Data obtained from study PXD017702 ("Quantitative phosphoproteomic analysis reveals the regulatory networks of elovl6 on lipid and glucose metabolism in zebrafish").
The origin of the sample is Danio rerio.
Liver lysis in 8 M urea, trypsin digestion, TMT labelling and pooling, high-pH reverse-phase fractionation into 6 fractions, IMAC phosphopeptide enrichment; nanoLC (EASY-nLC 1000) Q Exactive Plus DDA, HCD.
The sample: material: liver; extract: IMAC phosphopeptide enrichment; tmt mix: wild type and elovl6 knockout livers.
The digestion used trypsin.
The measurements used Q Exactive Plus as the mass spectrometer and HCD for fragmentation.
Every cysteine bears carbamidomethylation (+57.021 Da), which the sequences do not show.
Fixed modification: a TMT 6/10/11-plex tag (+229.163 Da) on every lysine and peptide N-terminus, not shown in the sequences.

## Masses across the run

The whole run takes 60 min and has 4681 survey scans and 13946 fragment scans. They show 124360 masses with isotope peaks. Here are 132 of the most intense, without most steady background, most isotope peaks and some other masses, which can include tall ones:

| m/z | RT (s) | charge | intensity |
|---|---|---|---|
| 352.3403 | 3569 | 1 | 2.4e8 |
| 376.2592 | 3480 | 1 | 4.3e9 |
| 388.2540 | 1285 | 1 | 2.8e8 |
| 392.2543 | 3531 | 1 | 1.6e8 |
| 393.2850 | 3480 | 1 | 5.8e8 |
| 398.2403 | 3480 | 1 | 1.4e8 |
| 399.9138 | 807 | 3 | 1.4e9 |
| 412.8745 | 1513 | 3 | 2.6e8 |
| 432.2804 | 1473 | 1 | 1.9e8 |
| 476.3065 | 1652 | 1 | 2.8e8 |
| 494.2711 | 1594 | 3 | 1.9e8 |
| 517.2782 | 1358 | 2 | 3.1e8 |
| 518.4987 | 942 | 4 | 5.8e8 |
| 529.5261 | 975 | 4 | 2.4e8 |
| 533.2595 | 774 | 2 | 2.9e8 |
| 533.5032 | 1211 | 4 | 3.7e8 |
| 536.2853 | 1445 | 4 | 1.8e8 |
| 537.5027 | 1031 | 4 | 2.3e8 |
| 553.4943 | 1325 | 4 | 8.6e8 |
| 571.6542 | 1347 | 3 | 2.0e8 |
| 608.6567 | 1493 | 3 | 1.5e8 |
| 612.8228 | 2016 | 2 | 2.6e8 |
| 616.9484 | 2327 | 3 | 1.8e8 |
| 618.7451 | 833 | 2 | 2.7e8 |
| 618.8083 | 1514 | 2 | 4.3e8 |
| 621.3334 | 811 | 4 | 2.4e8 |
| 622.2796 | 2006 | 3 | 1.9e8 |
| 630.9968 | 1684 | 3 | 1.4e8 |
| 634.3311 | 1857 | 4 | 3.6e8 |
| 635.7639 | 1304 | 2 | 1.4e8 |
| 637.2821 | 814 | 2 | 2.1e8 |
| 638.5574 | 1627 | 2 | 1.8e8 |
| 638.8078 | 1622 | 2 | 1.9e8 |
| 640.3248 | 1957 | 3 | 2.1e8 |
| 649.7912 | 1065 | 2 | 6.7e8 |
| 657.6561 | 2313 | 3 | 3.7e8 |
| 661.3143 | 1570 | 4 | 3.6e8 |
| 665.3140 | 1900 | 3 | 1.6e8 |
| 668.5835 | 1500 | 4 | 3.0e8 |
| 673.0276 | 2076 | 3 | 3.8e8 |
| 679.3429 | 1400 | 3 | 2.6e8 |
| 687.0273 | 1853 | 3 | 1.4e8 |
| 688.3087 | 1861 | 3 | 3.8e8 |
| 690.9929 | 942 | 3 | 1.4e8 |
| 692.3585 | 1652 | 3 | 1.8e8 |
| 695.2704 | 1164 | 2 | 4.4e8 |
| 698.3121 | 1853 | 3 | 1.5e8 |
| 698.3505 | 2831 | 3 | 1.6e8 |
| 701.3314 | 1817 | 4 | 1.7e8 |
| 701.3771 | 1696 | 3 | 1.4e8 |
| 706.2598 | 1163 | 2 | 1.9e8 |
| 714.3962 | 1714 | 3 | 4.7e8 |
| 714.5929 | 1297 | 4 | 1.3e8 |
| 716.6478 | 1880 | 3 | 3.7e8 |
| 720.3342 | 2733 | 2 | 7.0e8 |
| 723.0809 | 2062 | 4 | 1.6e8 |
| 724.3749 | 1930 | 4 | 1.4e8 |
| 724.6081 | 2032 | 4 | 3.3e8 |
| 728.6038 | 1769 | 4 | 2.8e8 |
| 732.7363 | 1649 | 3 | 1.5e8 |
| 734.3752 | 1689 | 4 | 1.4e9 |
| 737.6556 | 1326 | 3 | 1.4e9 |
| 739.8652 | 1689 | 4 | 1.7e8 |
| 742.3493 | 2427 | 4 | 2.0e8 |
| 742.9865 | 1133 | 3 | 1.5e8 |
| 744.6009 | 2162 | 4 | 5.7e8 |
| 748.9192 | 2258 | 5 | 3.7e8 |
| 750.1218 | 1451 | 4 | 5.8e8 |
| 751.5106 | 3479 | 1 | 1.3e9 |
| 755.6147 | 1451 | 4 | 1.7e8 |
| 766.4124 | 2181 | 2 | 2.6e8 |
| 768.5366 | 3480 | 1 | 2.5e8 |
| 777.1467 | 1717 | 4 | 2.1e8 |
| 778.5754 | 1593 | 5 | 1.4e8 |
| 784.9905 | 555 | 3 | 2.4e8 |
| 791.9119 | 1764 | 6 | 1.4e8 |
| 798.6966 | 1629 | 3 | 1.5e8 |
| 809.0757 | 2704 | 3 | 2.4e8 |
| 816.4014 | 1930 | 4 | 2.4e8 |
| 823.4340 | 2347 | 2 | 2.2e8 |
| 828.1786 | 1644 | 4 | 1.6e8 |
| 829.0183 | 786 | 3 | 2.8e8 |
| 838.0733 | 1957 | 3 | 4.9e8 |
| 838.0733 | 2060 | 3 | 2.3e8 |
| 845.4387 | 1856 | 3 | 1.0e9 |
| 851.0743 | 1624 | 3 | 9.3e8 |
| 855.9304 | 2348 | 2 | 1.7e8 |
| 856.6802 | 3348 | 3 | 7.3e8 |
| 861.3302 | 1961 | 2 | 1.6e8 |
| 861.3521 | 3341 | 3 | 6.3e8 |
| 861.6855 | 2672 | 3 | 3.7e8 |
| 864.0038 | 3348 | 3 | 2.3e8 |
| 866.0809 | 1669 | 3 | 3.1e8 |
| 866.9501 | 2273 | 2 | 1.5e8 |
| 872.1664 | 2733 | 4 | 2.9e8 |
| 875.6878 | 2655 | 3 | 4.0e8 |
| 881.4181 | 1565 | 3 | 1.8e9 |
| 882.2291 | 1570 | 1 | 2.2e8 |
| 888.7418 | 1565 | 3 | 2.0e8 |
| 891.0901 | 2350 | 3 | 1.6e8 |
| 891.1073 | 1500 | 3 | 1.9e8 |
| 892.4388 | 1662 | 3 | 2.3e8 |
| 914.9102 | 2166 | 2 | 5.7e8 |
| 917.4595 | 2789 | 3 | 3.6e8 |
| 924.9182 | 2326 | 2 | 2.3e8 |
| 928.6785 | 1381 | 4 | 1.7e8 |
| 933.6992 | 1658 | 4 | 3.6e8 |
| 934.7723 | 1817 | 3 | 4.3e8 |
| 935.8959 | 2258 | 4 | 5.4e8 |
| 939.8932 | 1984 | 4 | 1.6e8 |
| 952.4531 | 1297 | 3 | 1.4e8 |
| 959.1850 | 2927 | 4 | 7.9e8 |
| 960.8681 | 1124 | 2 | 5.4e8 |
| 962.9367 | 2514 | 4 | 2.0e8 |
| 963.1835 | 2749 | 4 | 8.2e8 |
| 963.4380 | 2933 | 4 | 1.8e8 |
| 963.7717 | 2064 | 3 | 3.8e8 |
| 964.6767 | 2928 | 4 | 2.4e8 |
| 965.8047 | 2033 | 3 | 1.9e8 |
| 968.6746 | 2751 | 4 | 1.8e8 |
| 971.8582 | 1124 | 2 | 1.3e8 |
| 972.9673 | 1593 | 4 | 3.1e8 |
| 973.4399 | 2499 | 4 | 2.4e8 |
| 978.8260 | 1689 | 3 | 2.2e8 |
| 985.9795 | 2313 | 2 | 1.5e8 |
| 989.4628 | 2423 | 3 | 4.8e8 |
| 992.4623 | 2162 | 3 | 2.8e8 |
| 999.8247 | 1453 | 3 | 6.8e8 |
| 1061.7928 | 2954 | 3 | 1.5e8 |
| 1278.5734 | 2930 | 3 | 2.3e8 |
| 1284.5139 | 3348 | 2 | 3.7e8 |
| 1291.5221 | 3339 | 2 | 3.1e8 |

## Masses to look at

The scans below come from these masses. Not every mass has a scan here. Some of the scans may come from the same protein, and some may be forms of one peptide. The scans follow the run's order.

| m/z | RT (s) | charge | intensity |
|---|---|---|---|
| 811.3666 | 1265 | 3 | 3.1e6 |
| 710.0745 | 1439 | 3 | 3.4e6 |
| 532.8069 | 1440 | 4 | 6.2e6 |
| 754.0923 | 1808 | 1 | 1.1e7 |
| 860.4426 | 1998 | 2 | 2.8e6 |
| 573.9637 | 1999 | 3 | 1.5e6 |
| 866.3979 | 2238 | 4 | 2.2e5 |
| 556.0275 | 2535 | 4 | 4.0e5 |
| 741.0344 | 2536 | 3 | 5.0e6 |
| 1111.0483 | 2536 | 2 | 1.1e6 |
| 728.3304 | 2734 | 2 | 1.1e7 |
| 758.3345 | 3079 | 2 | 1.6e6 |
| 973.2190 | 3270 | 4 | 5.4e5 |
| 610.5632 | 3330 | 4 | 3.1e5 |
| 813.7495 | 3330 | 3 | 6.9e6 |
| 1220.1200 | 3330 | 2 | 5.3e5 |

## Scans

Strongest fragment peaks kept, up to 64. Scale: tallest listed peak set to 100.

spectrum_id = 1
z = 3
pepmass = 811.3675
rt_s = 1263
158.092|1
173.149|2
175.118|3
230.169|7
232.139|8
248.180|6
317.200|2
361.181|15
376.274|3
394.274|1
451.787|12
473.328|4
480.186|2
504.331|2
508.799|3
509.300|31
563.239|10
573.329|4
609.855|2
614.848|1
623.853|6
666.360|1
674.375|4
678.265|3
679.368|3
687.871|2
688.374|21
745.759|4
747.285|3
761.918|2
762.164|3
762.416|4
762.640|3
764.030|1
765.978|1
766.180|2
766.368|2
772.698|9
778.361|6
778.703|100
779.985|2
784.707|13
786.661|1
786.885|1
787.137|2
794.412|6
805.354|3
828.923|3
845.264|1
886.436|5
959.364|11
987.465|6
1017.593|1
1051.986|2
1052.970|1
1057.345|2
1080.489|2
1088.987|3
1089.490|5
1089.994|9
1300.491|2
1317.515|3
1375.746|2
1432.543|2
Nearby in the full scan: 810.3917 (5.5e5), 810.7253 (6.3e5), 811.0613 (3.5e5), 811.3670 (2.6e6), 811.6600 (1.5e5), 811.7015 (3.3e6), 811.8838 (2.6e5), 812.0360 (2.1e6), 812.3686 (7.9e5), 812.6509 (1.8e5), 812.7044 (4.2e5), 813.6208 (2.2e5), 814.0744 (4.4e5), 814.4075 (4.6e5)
Ranking:
1. SLKDDQTEPDS[Phospho]DSDEGR | 99%
Peak annotations: 158.09 y(1)-NH3; 175.12 y(1); 230.17 tag ion; 232.14 y(2); 317.20 b(1); 361.18 y(3); 394.27 b(3)²⁺; 451.79 b(4)²⁺; 480.19 y(9)-H3PO4²⁺; 509.30 b(5)²⁺; 563.24 y(5); 573.33 b(6)²⁺; 614.85 b(7)-H2O²⁺; 623.85 b(7)²⁺; 678.27 y(6); 679.37 b(8)-H2O²⁺; 688.37 b(8)²⁺; 747.29 y(7)-H3PO4; 778.70 prec-H3PO4³⁺; 794.41 b(10)²⁺; 805.35 prec-H2O³⁺; 828.92 b(11)-H3PO4²⁺; 845.26 y(7); 886.44 b(12)-H3PO4²⁺; 959.36 y(9)-H3PO4; 987.47 b(14)-H3PO4²⁺; 1017.59 b(5); 1051.99 b(15)-H3PO4²⁺; 1057.35 y(9); 1080.49 b(16)-H3PO4²⁺; 1317.52 y(12)-H3PO4; 1375.75 b(8); 1432.54 y(13)-H3PO4

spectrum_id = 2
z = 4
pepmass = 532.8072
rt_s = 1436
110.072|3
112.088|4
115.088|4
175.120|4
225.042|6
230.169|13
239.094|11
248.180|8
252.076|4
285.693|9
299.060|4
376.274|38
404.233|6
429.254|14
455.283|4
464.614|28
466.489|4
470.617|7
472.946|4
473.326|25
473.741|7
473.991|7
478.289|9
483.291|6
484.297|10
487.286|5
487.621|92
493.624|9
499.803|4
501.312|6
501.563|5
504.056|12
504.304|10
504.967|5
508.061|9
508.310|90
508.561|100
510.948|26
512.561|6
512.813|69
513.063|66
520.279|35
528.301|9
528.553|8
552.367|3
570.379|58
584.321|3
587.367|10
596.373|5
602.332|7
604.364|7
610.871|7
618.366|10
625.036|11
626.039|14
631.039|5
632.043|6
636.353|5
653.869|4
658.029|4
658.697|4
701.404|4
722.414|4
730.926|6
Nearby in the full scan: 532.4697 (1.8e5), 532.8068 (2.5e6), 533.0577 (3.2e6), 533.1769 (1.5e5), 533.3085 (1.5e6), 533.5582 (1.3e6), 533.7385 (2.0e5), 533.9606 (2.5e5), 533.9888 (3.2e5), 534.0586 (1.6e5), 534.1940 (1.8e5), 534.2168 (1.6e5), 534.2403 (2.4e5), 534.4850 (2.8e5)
Ranking:
1. SSPTVRPLPARS[Phospho]PPK | 99%
Peak annotations: 112.09 imm(R-NH3); 230.17 tag ion; 285.69 y(3)²⁺; 376.27 y(1); 404.23 b(2); 429.25 b(6)²⁺; 464.61 b(11)³⁺; 473.33 y(2); 508.31 prec-H3PO4⁴⁺; 508.56 prec-H3PO4⁴⁺+i; 520.28 b(12)³⁺; 528.30 prec-H2O⁴⁺; 528.55 prec-NH3⁴⁺; 552.37 y(3)-H2O; 570.38 y(3); 584.32 b(4)-H2O; 587.37 y(9)-H3PO4²⁺; 602.33 b(4); 618.37 b(10)²⁺; 636.35 y(9)²⁺; 701.40 b(5); 730.93 b(12)-H3PO4²⁺

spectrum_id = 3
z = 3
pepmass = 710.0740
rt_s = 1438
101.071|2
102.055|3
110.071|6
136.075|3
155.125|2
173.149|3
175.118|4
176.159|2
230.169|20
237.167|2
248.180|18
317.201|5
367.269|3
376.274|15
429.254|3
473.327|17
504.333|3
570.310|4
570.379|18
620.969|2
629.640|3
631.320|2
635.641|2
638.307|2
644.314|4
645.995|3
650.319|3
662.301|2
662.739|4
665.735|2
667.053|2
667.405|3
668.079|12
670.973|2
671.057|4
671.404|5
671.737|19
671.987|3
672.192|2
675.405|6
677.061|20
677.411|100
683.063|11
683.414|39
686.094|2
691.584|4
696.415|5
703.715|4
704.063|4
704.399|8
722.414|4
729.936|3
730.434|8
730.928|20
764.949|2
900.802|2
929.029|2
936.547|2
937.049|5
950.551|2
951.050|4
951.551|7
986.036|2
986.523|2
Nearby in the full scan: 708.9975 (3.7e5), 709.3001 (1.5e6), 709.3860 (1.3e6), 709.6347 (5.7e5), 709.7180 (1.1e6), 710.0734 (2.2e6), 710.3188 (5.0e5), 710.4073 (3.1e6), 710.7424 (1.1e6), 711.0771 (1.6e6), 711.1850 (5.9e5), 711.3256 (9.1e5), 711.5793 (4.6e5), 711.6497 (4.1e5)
The same neutral mass as scan 2, at another charge and at about the same time. Shared peaks include scan 2's b(6)²⁺, y(1), y(2) and y(3).
Ranking:
1. SSPTVRPLPARS[Phospho]PPK | 90%
Peak annotations: 230.17 tag ion; 237.17 y(2)²⁺; 317.20 b(1); 376.27 y(1); 429.25 b(6)²⁺; 473.33 y(2); 570.38 y(3); 677.41 prec-H3PO4³⁺; 696.42 b(11)²⁺; 704.06 prec-H2O³⁺; 704.40 prec-NH3³⁺; 730.93 b(12)-H3PO4²⁺; 936.55 b(7)-H2O

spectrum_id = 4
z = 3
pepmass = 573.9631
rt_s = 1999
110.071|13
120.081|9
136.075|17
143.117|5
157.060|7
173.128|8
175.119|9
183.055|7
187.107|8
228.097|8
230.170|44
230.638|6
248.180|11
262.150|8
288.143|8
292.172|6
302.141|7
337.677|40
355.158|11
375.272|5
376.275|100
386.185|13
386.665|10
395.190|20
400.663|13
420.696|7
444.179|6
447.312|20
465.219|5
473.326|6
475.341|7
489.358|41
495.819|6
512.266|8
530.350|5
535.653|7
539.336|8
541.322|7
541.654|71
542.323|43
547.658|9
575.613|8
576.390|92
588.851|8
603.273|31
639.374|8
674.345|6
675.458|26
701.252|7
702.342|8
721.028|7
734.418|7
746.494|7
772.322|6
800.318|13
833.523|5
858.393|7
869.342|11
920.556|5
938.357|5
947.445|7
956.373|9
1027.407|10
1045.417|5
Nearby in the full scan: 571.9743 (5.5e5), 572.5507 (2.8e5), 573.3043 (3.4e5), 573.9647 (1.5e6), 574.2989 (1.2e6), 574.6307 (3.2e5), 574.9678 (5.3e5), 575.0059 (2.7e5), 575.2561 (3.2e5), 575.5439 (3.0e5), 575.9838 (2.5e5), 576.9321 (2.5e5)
Ranking:
1. S[Phospho]GSCVSSAVSLK | 85%
2. SGS[Phospho]CVSSAVSLK | 10%
Peak annotations for the leading candidate: 230.17 tag ion; 376.28 y(1); 489.36 y(2); 576.39 y(3); 603.27 b(4)-H3PO4; 675.46 y(4); 701.25 b(4); 702.34 b(5)-H3PO4; 746.49 y(5); 772.32 a(5); 800.32 b(5); 833.52 y(6); 869.34 b(6)-H2O; 920.56 y(7); 947.45 b(8)-H3PO4; 956.37 b(7)-H2O; 1027.41 b(8)-H2O; 1045.42 b(8)

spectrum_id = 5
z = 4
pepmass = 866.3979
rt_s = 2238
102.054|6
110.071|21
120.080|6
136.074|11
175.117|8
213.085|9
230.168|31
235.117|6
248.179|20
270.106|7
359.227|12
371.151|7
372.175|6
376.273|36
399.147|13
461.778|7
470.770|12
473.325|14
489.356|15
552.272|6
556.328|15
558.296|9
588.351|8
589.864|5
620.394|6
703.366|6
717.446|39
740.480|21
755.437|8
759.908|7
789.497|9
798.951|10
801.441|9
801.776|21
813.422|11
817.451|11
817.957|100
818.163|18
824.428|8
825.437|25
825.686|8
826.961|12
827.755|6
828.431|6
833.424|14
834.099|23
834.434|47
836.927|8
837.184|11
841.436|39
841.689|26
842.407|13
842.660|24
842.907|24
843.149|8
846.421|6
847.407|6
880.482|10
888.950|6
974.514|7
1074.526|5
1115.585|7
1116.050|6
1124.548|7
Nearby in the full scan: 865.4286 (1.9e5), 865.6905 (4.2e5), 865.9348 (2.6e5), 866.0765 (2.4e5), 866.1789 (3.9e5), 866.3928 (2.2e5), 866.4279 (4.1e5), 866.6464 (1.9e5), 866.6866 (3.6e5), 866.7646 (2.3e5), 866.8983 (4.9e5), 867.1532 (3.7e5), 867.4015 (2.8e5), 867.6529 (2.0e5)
Ranking:
1. IGSTS[Phospho]S[Phospho]SSSCGSSEYSGEVIPHHPGLPK | 10%
2. IGSTS[Phospho]SSS[Phospho]SCGSSEYSGEVIPHHPGLPK | 10%
3. IGSTS[Phospho]SSSS[Phospho]CGSSEYSGEVIPHHPGLPK | 10%
4. IGSTS[Phospho]SS[Phospho]SSCGSSEYSGEVIPHHPGLPK | 5%
5. something unlisted | 65%
Peak annotations for the leading candidate: 102.05 imm(E); 110.07 imm(H); 136.07 imm(Y); 230.17 tag ion; 376.27 y(1); 473.33 y(2); 556.33 y(8)²⁺; 588.35 b(4); 740.48 y(5); 755.44 y(12)²⁺; 798.95 y(13)²⁺; 880.48 y(14)²⁺

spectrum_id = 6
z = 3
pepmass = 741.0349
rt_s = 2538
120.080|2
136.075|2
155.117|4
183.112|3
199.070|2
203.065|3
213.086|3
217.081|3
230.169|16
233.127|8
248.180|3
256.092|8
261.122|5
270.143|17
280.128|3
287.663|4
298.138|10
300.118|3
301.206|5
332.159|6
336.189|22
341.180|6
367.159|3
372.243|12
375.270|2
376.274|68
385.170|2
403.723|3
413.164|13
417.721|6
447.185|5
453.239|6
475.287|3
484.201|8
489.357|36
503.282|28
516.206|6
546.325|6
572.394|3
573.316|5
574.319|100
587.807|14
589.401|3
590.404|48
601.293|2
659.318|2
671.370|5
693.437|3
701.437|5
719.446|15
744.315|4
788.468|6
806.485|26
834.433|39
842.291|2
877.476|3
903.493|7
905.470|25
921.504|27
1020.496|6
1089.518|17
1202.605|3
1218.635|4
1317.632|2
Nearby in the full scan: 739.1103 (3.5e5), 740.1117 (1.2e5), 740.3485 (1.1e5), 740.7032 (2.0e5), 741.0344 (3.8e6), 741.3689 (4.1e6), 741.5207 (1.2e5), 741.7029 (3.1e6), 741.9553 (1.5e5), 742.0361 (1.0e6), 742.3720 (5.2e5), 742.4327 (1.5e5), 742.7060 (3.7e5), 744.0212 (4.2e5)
Ranking:
1. AAMAPYADS[Phospho]LDSETLK | 99%
Peak annotations: 136.08 imm(Y); 199.07 internal SE-H2O; 203.07 internal DS; 217.08 internal SE; 230.17 tag ion; 233.13 internal PY-CO; 261.12 internal PY; 301.21 b(1); 332.16 internal APY; 372.24 b(2); 376.27 y(1); 447.19 internal PYAD; 475.29 a(3); 489.36 y(2); 503.28 b(3); 546.33 a(4); 572.39 y(3)-H2O; 574.32 b(4); 590.40 y(3); 601.29 y(8)²⁺; 671.37 b(5); 701.44 y(4)-H2O; 719.45 y(4); 788.47 y(5)-H2O; 806.49 y(5); 834.43 b(6); 877.48 a(7); 903.49 y(6)-H2O; 905.47 b(7); 921.50 y(6); 1020.50 b(8); 1089.52 b(9)-H3PO4; 1202.61 b(10)-H3PO4; 1218.64 y(9)-H3PO4; 1317.63 b(11)-H3PO4

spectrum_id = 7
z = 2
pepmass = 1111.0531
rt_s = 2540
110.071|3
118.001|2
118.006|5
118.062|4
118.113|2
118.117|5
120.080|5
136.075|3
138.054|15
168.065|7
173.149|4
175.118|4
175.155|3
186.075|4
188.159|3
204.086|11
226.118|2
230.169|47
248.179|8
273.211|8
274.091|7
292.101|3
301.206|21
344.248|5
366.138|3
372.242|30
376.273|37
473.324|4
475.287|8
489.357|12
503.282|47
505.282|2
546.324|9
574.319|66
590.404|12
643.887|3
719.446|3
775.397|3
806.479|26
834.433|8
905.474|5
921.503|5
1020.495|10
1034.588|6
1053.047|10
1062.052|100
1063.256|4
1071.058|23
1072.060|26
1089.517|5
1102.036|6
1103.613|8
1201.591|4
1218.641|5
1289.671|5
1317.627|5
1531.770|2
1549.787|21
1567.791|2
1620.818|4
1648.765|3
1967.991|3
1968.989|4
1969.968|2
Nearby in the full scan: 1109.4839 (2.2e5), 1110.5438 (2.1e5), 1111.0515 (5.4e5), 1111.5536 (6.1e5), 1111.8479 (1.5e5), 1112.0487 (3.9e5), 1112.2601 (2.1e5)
The same neutral mass as scan 6, in a different charge state and at about the same time. The peaks in common include that scan's b(7), b(8), y(1), y(2), y(3), y(4), y(5) and y(6).
Ranking:
1. AAMAPYADS[Phospho]LDSETLK | 90%
Peak annotations: 136.08 imm(Y); 230.17 tag ion; 273.21 a(1); 301.21 b(1); 344.25 a(2); 372.24 b(2); 376.27 y(1); 475.29 a(3); 489.36 y(2); 503.28 b(3); 546.32 a(4); 574.32 b(4); 590.40 y(3); 719.45 y(4); 775.40 y(12)-H3PO4²⁺; 806.48 y(5); 834.43 b(6); 905.47 b(7); 921.50 y(6); 1020.50 b(8); 1034.59 y(7); 1062.05 prec-H3PO4²⁺; 1089.52 b(9)-H3PO4; 1102.04 prec-H2O²⁺; 1103.61 y(8)-H3PO4; 1201.59 y(8); 1218.64 y(9)-H3PO4; 1289.67 y(10)-H3PO4; 1317.63 b(11)-H3PO4; 1549.79 y(12)-H3PO4; 1620.82 y(13)-H3PO4

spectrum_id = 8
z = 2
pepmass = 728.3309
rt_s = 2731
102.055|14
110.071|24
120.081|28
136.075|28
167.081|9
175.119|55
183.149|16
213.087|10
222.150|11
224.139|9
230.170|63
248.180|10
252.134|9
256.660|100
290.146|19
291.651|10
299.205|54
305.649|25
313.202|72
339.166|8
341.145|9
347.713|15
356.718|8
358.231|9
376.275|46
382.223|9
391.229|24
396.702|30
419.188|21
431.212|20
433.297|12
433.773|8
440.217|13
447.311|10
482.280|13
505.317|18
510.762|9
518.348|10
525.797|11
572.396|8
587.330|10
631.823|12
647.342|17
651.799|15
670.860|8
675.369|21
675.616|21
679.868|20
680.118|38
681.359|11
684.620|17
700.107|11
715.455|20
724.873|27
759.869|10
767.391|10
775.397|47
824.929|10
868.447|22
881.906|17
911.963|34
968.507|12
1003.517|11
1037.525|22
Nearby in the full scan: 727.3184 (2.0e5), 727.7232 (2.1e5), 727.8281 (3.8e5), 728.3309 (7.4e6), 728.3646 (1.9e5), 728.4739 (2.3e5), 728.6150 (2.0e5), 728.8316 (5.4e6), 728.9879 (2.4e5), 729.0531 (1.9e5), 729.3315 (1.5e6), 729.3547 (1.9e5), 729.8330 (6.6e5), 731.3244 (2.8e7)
Ranking: no confident match

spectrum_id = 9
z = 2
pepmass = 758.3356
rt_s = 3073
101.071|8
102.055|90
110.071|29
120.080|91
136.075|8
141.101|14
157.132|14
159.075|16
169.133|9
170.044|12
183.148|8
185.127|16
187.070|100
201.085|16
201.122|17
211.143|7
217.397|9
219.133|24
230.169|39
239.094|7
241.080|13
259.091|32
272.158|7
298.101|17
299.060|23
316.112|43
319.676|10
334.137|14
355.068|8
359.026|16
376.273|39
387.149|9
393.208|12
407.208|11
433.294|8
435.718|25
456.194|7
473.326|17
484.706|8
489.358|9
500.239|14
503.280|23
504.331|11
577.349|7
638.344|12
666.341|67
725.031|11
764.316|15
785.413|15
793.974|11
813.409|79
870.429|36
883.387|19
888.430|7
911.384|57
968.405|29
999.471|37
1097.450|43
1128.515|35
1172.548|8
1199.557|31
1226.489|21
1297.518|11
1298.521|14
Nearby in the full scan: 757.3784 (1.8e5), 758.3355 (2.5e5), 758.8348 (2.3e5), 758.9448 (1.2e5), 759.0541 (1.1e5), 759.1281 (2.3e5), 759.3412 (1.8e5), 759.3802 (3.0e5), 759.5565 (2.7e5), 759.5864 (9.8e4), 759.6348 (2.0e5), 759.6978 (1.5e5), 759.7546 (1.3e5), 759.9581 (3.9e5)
Ranking:
1. GFS[Phospho]YFGEEALS | 99%
Peak annotations: 102.06 imm(E); 120.08 imm(F); 136.08 imm(Y); 157.13 internal AL-CO; 159.08 internal GE-CO; 185.13 internal AL; 187.07 internal GE; 201.09 internal EA; 201.12 y(2)-H2O; 219.13 y(2); 230.17 tag ion; 241.08 internal EE-H2O; 259.09 internal EE; 272.16 y(3)-H2O; 298.10 internal GEE-H2O; 316.11 internal GEE; 334.14 internal FGE; 387.15 internal GEEA; 503.28 b(3)-H3PO4; 666.34 b(4)-H3PO4; 764.32 b(4); 813.41 b(5)-H3PO4; 870.43 b(6)-H3PO4; 883.39 a(5); 911.38 b(5); 968.41 b(6); 999.47 b(7)-H3PO4; 1097.45 b(7); 1128.52 b(8)-H3PO4; 1199.56 b(9)-H3PO4; 1226.49 b(8); 1297.52 b(9); 1298.52 b(9)+i

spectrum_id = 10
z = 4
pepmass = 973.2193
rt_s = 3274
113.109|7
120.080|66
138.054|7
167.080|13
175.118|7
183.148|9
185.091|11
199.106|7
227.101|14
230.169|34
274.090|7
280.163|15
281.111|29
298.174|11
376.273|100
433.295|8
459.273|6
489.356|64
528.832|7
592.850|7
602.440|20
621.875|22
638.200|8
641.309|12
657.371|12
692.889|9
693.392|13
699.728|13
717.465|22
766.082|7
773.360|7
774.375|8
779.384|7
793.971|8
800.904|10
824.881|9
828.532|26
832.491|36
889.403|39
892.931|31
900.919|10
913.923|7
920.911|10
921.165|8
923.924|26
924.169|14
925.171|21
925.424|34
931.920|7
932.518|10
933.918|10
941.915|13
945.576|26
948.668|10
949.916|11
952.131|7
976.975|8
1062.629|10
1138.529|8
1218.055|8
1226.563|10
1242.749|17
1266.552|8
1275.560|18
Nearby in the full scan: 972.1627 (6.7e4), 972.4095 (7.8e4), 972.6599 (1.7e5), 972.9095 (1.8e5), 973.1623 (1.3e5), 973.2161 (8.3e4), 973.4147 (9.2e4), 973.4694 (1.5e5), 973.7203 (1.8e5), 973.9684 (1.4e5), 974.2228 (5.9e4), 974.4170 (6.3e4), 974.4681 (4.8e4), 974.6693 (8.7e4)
Ranking:
1. ESAEQDPEQKS[Phospho]DPASS[Phospho]DVEPSLLDDLLK | 45%
2. ESAEQDPEQKS[Phospho]DPAS[Phospho]SDVEPSLLDDLLK | 45%
Peak annotations for the leading candidate: 167.08 internal PS-H2O; 185.09 internal PS; 199.11 internal PE-CO; 227.10 internal PE; 230.17 tag ion; 280.16 internal PSL-H2O; 298.17 internal PSL; 376.27 y(1); 489.36 y(2); 602.44 y(3); 621.88 y(9)²⁺; 641.31 internal PSLLDD; 717.47 y(4); 774.38 b(5); 800.90 b(10)²⁺; 832.49 y(5); 889.40 b(6); 892.93 b(12)-H3PO4²⁺; 941.92 b(12)²⁺; 945.58 y(6); 976.98 b(14)-H3PO4²⁺; 1242.75 y(9); 1275.56 b(19)-H3PO4²⁺

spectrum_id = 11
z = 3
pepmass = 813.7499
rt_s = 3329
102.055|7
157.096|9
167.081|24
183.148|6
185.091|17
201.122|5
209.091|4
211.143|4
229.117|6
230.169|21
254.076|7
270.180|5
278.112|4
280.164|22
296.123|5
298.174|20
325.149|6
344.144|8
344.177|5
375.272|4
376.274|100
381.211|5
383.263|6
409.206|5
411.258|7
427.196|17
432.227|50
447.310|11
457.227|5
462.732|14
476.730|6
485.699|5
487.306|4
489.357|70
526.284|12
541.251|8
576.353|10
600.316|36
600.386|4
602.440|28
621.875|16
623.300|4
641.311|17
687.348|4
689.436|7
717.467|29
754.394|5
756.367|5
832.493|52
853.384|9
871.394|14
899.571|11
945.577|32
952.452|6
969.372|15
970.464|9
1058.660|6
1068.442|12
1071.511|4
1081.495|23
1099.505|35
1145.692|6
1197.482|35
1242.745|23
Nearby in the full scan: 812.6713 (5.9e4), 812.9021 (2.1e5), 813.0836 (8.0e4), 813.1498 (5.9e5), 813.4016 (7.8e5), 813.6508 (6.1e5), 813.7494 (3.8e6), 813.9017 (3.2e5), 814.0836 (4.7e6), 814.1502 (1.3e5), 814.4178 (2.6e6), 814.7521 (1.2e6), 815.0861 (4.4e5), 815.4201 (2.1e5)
Ranking:
1. SDPASS[Phospho]DVEPSLLDDLLK | 98%
Peak annotations: 102.06 imm(E); 157.10 internal PS-CO; 167.08 internal PS-H2O; 185.09 internal PS; 201.12 internal SL; 229.12 internal VE; 230.17 tag ion; 280.16 internal PSL-H2O; 298.17 internal PSL; 344.14 internal DVE; 376.27 y(1); 411.26 internal PSLL; 432.23 b(2); 457.23 internal LLDD; 489.36 y(2); 526.28 internal PSLLD; 600.32 b(4); 602.44 y(3); 621.88 y(9)²⁺; 641.31 internal PSLLDD; 687.35 b(5); 717.47 y(4); 756.37 b(6)-H3PO4; 832.49 y(5); 871.39 b(7)-H3PO4; 945.58 y(6); 969.37 b(7); 970.46 b(8)-H3PO4; 1058.66 y(7); 1068.44 b(8); 1099.51 b(9)-H3PO4; 1145.69 y(8); 1197.48 b(9); 1242.75 y(9)

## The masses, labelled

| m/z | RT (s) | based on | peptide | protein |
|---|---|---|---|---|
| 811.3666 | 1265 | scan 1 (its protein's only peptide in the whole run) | SLKDDQTEPDS[Phospho]DSDEGR | ice2 (rests on one peptide) |
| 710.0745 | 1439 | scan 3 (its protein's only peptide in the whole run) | SSPTVRPLPARS[Phospho]PPK | kdm2ba (rests on one peptide) |
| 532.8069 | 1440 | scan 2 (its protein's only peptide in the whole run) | SSPTVRPLPARS[Phospho]PPK | kdm2ba (rests on one peptide) |
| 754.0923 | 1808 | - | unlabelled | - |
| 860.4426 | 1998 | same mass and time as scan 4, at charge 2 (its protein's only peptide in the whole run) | S[Phospho]GSCVSSAVSLK (site uncertain) | NACHT, LRR and PYD domains-containing protein 3-like isoform X1 (A0AB32TKK0) (rests on one peptide) |
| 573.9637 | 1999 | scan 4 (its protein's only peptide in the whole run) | S[Phospho]GSCVSSAVSLK (site uncertain) | NACHT, LRR and PYD domains-containing protein 3-like isoform X1 (A0AB32TKK0) (rests on one peptide) |
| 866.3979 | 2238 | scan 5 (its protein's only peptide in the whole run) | IGSTS[Phospho]S[Phospho]SSSCGSSEYSGEVIPHHPGLPK (only a guess) | ppdpfb, if the peptide is right (rests on one peptide) |
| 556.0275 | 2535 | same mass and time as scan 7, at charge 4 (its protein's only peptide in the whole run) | AAMAPYADS[Phospho]LDSETLK | apoa4b.2 (rests on one peptide) |
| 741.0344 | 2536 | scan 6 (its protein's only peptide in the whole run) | AAMAPYADS[Phospho]LDSETLK | apoa4b.2 (rests on one peptide) |
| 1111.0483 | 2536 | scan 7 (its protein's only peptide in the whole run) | AAMAPYADS[Phospho]LDSETLK | apoa4b.2 (rests on one peptide) |
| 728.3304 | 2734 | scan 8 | unlabelled | - |
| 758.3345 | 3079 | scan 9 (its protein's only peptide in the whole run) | GFS[Phospho]YFGEEALS | prkcea (rests on one peptide) |
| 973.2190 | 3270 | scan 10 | ESAEQDPEQKS[Phospho]DPASS[Phospho]DVEPSLLDDLLK (site uncertain) | si:dkey-238c7.16 |
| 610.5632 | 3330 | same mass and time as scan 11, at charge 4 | SDPASS[Phospho]DVEPSLLDDLLK | si:dkey-238c7.16 |
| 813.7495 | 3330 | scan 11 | SDPASS[Phospho]DVEPSLLDDLLK | si:dkey-238c7.16 |
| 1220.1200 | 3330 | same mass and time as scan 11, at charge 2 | SDPASS[Phospho]DVEPSLLDDLLK | si:dkey-238c7.16 |

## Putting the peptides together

- Scans 10 and 11: 2 peptides of Novel protein (si:dkey-238c7.16, A3KNR2). These scans cover residues 103-130 of its 212 residues.